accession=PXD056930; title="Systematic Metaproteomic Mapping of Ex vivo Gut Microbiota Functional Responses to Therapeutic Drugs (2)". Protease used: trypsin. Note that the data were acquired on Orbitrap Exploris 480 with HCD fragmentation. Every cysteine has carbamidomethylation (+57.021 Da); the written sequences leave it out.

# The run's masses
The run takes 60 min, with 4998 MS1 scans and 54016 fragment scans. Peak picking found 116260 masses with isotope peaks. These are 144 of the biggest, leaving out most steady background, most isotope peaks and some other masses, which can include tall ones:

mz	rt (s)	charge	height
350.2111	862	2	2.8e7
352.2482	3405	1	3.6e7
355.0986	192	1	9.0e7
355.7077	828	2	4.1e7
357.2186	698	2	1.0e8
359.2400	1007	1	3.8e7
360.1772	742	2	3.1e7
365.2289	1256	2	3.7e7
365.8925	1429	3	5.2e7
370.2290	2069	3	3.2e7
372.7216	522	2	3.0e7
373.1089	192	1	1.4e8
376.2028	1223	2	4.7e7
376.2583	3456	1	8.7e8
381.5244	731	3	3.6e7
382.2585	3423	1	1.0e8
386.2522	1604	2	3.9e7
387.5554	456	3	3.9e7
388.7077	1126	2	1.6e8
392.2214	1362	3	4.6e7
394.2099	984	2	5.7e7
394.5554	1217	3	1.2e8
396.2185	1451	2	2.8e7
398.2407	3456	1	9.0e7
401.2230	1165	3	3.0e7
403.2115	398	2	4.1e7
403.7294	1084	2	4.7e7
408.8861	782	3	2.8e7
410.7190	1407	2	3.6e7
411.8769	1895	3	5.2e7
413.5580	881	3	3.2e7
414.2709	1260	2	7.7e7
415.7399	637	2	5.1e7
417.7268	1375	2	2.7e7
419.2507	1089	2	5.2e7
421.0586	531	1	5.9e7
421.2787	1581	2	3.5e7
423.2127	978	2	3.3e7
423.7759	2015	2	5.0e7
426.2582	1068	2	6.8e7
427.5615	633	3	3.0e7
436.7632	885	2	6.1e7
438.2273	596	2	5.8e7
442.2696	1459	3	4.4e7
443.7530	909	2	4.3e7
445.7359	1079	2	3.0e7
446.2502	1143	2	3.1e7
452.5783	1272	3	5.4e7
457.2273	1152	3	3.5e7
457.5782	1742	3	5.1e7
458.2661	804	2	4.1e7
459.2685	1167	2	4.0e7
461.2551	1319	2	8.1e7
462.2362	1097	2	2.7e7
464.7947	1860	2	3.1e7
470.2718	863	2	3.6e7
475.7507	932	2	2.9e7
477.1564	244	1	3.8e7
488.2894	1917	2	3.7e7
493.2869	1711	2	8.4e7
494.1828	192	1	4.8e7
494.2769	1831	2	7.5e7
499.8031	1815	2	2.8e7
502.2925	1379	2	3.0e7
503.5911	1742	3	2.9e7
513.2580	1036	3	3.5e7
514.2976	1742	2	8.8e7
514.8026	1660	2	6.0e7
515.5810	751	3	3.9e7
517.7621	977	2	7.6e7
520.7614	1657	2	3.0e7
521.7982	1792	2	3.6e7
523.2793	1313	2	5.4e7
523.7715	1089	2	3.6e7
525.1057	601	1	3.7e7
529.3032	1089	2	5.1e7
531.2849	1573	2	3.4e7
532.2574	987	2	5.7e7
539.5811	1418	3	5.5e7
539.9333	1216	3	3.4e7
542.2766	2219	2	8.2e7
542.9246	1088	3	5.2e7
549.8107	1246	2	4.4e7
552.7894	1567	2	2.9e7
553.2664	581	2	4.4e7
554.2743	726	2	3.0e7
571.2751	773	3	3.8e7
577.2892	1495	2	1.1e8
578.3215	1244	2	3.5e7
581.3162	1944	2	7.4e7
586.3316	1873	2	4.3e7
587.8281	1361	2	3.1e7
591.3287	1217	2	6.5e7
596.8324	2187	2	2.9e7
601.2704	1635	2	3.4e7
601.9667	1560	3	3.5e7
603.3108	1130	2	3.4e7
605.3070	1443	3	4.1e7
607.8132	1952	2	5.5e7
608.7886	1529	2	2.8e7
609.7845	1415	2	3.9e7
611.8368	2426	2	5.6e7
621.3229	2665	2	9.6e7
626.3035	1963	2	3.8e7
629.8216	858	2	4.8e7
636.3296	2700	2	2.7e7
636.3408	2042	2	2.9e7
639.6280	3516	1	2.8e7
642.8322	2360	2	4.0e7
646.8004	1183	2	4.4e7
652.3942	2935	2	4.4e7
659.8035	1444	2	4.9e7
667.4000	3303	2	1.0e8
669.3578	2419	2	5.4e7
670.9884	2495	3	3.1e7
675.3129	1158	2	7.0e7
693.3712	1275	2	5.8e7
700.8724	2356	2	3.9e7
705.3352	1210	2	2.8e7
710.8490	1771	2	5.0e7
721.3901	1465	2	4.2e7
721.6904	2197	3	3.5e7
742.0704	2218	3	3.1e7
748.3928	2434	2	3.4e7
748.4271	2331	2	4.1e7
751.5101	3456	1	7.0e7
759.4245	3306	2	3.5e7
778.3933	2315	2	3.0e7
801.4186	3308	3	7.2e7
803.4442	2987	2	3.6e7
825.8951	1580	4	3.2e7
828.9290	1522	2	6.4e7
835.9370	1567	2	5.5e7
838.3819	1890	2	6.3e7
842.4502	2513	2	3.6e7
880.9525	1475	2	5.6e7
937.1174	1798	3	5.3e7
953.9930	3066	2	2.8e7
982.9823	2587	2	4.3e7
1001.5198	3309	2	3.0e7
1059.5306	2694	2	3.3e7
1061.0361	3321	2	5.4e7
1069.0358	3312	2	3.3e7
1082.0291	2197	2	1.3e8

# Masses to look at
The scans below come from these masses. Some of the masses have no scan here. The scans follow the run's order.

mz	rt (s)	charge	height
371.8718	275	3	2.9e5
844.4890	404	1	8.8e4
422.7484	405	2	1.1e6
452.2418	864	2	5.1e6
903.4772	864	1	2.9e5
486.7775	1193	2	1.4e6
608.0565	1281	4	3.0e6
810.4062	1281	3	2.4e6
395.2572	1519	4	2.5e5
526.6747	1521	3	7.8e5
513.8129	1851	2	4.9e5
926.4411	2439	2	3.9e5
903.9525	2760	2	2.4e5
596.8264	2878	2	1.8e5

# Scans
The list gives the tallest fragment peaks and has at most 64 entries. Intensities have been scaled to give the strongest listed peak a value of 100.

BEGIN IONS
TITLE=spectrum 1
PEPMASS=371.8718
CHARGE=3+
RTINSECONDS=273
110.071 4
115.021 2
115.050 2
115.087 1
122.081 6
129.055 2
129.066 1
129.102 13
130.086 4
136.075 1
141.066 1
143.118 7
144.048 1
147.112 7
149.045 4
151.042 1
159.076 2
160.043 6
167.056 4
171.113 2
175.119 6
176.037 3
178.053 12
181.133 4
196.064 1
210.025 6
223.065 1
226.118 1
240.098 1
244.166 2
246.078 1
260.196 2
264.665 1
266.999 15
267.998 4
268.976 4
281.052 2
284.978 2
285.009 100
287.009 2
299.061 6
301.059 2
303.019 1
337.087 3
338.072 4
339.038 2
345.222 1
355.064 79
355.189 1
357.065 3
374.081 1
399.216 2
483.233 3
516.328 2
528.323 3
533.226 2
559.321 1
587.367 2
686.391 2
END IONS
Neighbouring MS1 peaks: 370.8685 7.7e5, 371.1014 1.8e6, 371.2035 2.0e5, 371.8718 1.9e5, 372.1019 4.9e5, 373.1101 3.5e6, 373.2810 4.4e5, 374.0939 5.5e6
Call: no reliable match

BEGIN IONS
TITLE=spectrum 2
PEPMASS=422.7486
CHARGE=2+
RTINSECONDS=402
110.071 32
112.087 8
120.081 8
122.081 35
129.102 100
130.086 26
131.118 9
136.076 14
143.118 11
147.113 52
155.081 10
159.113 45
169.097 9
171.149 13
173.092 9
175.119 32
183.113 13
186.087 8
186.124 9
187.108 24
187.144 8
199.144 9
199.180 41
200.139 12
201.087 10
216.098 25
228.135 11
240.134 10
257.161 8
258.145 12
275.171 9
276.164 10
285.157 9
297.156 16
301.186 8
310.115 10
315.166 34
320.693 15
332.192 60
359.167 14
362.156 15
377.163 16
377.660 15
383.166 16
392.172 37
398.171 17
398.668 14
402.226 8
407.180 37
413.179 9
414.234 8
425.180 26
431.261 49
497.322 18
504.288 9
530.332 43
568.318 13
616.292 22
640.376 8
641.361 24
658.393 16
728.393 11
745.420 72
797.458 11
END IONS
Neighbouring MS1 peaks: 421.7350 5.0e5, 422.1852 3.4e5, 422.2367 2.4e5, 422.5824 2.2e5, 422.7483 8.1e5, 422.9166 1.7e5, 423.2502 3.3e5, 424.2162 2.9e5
Call: VSQVVGQK (confident, 99%)
Peak labels: y1 at 147.11, y2 at 275.17, y3 at 332.19, y4 at 431.26, y5 at 530.33, y6 at 658.39, y7 at 745.42, b2 at 187.11, b3 at 315.17, b4 at 414.23, y1-H2O at 129.10, y1-NH3 at 130.09, y2-H2O at 257.16, y2-NH3 at 258.15, y6-NH3 at 641.36, y7-NH3 at 728.39, b2-H2O at 169.10, b3-H2O at 297.16, a2 at 159.11, VGQ internal at 285.16

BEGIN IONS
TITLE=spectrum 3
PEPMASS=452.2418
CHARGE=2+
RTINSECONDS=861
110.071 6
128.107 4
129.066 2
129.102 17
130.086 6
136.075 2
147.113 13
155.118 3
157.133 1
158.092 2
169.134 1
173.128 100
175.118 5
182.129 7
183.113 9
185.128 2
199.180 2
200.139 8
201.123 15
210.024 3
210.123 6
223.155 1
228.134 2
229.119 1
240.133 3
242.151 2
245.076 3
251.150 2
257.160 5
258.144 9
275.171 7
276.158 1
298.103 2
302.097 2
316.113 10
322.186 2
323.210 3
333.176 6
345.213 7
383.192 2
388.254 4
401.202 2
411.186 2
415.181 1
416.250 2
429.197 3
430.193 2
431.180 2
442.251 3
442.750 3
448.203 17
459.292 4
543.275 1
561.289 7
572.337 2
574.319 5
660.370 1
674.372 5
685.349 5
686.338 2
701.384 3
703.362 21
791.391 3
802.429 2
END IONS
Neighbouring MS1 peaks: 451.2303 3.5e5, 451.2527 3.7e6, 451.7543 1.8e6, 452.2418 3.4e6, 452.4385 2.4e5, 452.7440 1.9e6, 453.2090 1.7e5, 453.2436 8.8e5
Call: SLEGTAPTK (probable, 85%); alternatively another sequence or form (unlikely, 15%)
Peak labels: y1 at 147.11, y3 at 345.21, y4 at 416.25, y6 at 574.32, y7 at 703.36, b2 at 201.12, y1-H2O at 129.10, y1-NH3 at 130.09, y7-H2O at 685.35, y7-NH3 at 686.34, b2-H2O at 183.11, a2 at 173.13, LEGT internal at 401.20

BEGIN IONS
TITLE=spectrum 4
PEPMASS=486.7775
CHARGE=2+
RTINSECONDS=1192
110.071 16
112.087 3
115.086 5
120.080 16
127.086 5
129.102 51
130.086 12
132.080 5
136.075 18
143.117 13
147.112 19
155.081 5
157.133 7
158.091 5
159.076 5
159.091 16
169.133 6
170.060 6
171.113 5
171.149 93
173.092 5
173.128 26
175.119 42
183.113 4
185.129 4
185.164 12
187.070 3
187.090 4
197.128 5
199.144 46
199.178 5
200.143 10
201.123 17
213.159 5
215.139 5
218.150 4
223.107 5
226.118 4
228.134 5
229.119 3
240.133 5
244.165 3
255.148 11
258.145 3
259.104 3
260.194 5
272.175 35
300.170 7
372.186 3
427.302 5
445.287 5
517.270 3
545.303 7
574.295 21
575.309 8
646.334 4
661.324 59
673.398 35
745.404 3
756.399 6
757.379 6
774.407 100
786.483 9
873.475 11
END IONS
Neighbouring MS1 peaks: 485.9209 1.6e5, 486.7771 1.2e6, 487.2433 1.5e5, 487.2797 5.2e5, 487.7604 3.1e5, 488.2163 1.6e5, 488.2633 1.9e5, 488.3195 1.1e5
Call: VAGLSEQLR (possible, 55%); alternatively WLLVANEK (unlikely, 5%); alternatively another sequence or form (possible, 40%)
More than one sequence is compatible with the scan.
Peak labels, assuming the first: y1 at 175.12, y4 at 545.30, y8 at 873.48, b2 at 171.11, b3 at 228.13, y1-NH3 at 158.09, a2 at 143.12, imm. R-NH3 at 112.09

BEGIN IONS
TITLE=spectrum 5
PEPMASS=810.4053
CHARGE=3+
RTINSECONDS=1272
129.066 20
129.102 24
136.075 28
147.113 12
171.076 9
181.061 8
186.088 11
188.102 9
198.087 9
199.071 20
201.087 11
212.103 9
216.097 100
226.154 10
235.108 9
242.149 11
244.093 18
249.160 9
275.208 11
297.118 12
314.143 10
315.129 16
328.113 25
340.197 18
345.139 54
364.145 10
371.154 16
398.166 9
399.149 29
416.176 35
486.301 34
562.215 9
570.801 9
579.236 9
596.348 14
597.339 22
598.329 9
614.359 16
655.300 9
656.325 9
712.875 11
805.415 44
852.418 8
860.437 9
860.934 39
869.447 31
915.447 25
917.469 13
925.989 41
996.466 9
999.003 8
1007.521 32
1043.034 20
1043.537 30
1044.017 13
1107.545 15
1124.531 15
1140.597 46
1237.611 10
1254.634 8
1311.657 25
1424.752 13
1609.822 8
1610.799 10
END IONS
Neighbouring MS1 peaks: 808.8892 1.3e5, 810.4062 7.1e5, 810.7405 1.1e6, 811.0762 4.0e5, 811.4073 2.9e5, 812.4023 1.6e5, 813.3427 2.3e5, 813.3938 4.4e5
Call: TNEAYLQGQLGNPKGEDQPNKK (confident, 99%)
Peak labels: y1 at 147.11, y2 at 275.21, y4 at 486.30, y5 at 614.36, y8 at 915.45, y9 at 1043.54, y10 at 1140.60, y10++ at 570.80, y11 at 1254.63, y12 at 1311.66, y12++ at 656.33, y13 at 1424.75, y13++ at 712.88, y15 at 1609.82, y15++ at 805.42, y16++ at 869.45, y17++ at 925.99, y18++ at 1007.52, y19++ at 1043.03, y20++ at 1107.55, b2 at 216.10, b3 at 345.14, b4 at 416.18, b5 at 579.24, y1-H2O at 129.10, y5-NH3 at 597.34, y11-NH3 at 1237.61, y16-H2O++ at 860.44, y16-NH3++ at 860.93, y17-NH3++ at 917.47, y18-NH3++ at 999.00, b2-H2O at 198.09, b2-NH3 at 199.07, b3-NH3 at 328.11, b4-H2O at 398.17, b4-NH3 at 399.15, b5-NH3 at 562.22, a2 at 188.10, QG internal at 186.09, EA internal at 201.09, NP internal at 212.10, PK internal at 226.15, AY internal at 235.11, LQ internal at 242.15, NE internal at 244.09, NEA-H2O internal at 297.12, QGQ internal at 314.14, NEA internal at 315.13, NPK internal at 340.20, PKGEDQ internal at 655.30, imm. Y at 136.08

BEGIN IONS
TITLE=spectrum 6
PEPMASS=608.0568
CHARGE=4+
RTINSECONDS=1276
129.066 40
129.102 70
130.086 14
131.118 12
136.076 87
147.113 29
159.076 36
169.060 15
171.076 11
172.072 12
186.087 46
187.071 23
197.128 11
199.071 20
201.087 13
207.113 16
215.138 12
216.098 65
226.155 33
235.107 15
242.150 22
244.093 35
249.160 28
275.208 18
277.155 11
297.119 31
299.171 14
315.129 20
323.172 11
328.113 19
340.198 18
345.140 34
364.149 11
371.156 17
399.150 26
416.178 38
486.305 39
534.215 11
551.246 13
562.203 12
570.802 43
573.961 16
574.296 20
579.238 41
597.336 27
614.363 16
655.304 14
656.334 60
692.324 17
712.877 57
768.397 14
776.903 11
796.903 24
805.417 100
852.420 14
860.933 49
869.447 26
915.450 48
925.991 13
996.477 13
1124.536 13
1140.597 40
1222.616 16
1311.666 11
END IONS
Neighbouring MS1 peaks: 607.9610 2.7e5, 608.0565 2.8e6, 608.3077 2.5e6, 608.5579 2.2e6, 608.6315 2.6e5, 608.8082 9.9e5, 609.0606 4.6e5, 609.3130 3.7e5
Same neutral mass as scan 5, at another charge and at about the same time. The peaks in common include scan 5's y10, y10++, y12, y12++, y13++, y15++, y16++ and y17++.
Call: TNEAYLQGQLGNPKGEDQPNKK (confident, 99%)
Peak labels: y1 at 147.11, y2 at 275.21, y4 at 486.31, y5 at 614.36, y8 at 915.45, y10 at 1140.60, y10++ at 570.80, y12 at 1311.67, y12++ at 656.33, y13++ at 712.88, y14++ at 776.90, y15++ at 805.42, y16++ at 869.45, y17++ at 925.99, b2 at 216.10, b3 at 345.14, b4 at 416.18, b5 at 579.24, b6 at 692.32, y1-H2O at 129.10, y1-NH3 at 130.09, y5-NH3 at 597.34, y5-NH3++ at 299.17, y14-NH3++ at 768.40, y15-NH3++ at 796.90, y16-NH3++ at 860.93, b2-NH3 at 199.07, b3-NH3 at 328.11, b4-NH3 at 399.15, a5 at 551.25, GE-CO internal at 159.08, GE-H2O internal at 169.06, GN internal at 172.07, QG internal at 186.09, GE internal at 187.07, EA internal at 201.09, AY-CO internal at 207.11, PK internal at 226.16, AY internal at 235.11, LQ internal at 242.15, NE internal at 244.09, YL-CO internal at 249.16, YL internal at 277.16, NEA-H2O internal at 297.12, NEA internal at 315.13, NPK internal at 340.20, EAY internal at 364.15, PKGEDQ internal at 655.30, imm. Y at 136.08

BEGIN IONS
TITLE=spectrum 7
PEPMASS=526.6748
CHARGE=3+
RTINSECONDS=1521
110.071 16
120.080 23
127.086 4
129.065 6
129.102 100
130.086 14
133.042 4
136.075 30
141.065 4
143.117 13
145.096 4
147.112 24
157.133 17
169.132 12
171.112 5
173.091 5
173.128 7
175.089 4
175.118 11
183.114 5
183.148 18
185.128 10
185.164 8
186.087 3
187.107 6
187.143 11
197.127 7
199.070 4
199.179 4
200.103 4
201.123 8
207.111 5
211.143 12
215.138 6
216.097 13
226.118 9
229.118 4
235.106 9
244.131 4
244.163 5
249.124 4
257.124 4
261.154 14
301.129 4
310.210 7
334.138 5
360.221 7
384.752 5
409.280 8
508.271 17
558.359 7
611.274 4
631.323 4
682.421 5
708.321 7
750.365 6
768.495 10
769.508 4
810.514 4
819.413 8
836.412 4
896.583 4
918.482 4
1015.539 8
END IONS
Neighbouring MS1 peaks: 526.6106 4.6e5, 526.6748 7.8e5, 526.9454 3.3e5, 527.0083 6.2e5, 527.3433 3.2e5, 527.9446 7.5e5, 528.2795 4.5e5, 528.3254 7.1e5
Call: KALAQGLKPIVVVNK (probable, 90%)
Peak labels: y1 at 147.11, y2 at 261.15, y3 at 360.22, y5 at 558.36, y7 at 768.50, y7++ at 384.75, y8 at 896.58, b7 at 682.42, b8 at 810.51, y1-H2O at 129.10, y1-NH3 at 130.09, y2-NH3 at 244.13, b2-NH3 at 183.11

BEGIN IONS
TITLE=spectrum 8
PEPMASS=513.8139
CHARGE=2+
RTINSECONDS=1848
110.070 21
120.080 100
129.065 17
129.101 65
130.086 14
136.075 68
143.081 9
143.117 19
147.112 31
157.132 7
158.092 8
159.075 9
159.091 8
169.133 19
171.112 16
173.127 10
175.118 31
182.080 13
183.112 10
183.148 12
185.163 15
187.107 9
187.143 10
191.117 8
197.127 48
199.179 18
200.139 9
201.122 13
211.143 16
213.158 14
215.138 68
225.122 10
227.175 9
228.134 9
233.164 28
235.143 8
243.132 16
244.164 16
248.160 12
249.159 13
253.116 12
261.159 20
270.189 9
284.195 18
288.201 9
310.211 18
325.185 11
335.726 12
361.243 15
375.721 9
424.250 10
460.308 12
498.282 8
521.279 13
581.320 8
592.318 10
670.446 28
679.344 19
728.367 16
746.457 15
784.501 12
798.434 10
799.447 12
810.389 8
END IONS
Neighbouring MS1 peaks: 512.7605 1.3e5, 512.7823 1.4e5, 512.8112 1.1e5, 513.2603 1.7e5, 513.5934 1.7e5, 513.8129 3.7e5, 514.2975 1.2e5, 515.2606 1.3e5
Call: EINPLVITK (confident, 99%)
Peak labels: y1 at 147.11, y2 at 248.16, y3 at 361.24, y4 at 460.31, y6 at 670.45, y6++ at 335.73, b2 at 243.13, y1-H2O at 129.10, y1-NH3 at 130.09, b2-H2O at 225.12, a2 at 215.14, PLV internal at 310.21, INP internal at 325.19, NPLV internal at 424.25

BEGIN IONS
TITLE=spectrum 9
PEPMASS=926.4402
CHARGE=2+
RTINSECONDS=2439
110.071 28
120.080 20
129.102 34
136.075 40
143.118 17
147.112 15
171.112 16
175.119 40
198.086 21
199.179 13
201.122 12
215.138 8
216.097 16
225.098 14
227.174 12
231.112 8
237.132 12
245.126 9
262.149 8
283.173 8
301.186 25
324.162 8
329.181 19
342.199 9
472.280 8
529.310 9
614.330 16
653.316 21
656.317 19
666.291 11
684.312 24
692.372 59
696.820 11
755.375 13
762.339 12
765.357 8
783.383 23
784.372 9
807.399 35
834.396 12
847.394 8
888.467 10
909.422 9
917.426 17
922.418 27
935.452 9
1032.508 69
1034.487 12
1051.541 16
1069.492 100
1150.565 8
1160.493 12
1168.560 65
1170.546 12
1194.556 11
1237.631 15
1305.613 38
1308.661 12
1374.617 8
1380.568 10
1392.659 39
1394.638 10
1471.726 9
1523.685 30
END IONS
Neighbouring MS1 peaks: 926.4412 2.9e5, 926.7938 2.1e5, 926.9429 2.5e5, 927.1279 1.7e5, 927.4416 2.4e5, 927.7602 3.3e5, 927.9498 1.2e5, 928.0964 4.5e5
Call: GTGIMSHVFDDYGPISR (confident, 99%)
Peak labels: y1 at 175.12, y2 at 262.15, y4 at 472.28, y5 at 529.31, y6 at 692.37, y7 at 807.40, y8 at 922.42, y9 at 1069.49, y10 at 1168.56, y11 at 1305.61, y11++ at 653.32, y12 at 1392.66, y12++ at 696.82, y13 at 1523.69, y13++ at 762.34, y15++ at 847.39, b3 at 216.10, b4 at 329.18, b7 at 684.31, b8 at 783.38, b11 at 1160.49, b13 at 1380.57, y2-NH3 at 245.13, y10-H2O at 1150.57, y12-H2O at 1374.62, b3-H2O at 198.09, b7-H2O at 666.29, b8-H2O at 765.36, a4 at 301.19, a7 at 656.32, parent-H2O++ at 917.43, GI-CO internal at 143.12, GI internal at 171.11, IS internal at 201.12, SH internal at 225.10, HV internal at 237.13, imm. H at 110.07, imm. F at 120.08, imm. Y at 136.08

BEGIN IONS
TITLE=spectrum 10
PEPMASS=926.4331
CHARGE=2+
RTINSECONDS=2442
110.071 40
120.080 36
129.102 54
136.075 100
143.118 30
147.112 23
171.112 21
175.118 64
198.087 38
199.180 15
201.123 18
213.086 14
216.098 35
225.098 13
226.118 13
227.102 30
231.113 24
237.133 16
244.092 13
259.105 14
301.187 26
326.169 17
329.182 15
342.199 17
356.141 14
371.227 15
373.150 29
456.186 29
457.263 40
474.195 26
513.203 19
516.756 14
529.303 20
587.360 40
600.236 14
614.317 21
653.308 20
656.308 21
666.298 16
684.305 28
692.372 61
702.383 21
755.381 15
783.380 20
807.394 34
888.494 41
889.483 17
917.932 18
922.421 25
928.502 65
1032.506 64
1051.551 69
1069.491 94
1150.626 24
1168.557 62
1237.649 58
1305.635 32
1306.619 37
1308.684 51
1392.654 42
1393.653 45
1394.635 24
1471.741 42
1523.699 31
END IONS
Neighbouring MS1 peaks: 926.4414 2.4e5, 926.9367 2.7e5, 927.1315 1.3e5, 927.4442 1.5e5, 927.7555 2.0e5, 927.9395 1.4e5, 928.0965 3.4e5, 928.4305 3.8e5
Same precursor as scan 9 and at about the same time. Shared peaks include that scan's y7, y8, y9, y10, y11, y11++, y12 and y13.
Call: GTGIMSHVFDDYGPISR (confident, 99%)
Peak labels: y1 at 175.12, y5 at 529.30, y6 at 692.37, y7 at 807.39, y8 at 922.42, y9 at 1069.49, y10 at 1168.56, y11 at 1305.64, y11++ at 653.31, y12 at 1392.65, y13 at 1523.70, b3 at 216.10, b4 at 329.18, b7 at 684.31, b8 at 783.38, b3-H2O at 198.09, b7-H2O at 666.30, a4 at 301.19, a8 at 755.38, parent-NH3++ at 917.93, GI-CO internal at 143.12, GI internal at 171.11, IS internal at 201.12, SH internal at 225.10, HV internal at 237.13, MSH internal at 356.14, imm. H at 110.07, imm. F at 120.08, imm. Y at 136.08, y12 isotope at 1393.65

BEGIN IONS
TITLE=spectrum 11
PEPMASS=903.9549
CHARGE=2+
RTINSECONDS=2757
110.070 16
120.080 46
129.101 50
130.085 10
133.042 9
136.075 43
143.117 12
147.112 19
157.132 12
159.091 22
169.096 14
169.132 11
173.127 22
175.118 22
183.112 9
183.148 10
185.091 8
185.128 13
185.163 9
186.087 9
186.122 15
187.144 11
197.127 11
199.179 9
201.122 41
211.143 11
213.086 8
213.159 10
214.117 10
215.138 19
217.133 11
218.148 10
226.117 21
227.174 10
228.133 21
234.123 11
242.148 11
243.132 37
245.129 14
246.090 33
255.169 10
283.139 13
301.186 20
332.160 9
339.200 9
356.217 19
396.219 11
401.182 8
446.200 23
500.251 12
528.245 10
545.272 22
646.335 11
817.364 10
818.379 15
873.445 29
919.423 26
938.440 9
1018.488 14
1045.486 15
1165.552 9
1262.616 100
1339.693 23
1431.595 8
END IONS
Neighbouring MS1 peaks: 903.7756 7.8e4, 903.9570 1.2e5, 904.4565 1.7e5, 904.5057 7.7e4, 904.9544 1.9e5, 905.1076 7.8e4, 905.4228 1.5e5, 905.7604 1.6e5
Call: SLMNVPFVTGDAELDAK (confident, 99%)
Peak labels: y1 at 147.11, y2 at 218.15, y6 at 646.34, y8 at 818.38, y9 at 919.42, y10 at 1018.49, y11 at 1165.55, y12 at 1262.62, b2 at 201.12, b3 at 332.16, b4 at 446.20, b5 at 545.27, y1-H2O at 129.10, y1-NH3 at 130.09, y8-NH3++ at 401.18, b2-H2O at 183.11, b5-NH3 at 528.25, a2 at 173.13, imm. F at 120.08

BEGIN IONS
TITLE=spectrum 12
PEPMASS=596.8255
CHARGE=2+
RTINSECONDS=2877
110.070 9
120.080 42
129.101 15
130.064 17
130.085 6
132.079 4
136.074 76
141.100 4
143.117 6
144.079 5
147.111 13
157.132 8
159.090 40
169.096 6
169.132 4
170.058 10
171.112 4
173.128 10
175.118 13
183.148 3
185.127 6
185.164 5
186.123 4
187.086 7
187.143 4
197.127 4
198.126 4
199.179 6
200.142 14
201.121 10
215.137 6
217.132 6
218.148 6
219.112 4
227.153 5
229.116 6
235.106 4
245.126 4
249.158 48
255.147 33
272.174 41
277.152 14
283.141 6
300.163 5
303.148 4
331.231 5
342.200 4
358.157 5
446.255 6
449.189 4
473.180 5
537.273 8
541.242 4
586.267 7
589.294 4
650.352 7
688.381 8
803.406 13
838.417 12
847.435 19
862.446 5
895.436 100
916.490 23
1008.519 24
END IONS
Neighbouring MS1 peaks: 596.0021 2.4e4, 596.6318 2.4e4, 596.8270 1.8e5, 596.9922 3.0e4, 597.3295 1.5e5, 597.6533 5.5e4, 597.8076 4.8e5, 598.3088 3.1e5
Call: YLLDLEDLAK (confident, 99%)
Peak labels: y1 at 147.11, y2 at 218.15, y3 at 331.23, y4 at 446.26, y6 at 688.38, y7 at 803.41, y8 at 916.49, b2 at 277.15, y1-H2O at 129.10, y1-NH3 at 130.09, y2-NH3 at 201.12, a2 at 249.16, LLD internal at 342.20, DLE internal at 358.16, DLED internal at 473.18, imm. Y at 136.07

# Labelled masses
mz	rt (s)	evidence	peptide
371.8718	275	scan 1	not assigned
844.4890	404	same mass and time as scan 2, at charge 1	VSQVVGQK
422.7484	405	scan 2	VSQVVGQK
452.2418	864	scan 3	SLEGTAPTK
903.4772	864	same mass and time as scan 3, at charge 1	SLEGTAPTK
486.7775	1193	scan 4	VAGLSEQLR (uncertain)
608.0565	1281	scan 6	TNEAYLQGQLGNPKGEDQPNKK
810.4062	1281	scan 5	TNEAYLQGQLGNPKGEDQPNKK
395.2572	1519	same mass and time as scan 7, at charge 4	KALAQGLKPIVVVNK
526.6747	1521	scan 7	KALAQGLKPIVVVNK
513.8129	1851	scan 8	EINPLVITK
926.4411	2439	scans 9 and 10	GTGIMSHVFDDYGPISR
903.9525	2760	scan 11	SLMNVPFVTGDAELDAK
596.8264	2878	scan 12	YLLDLEDLAK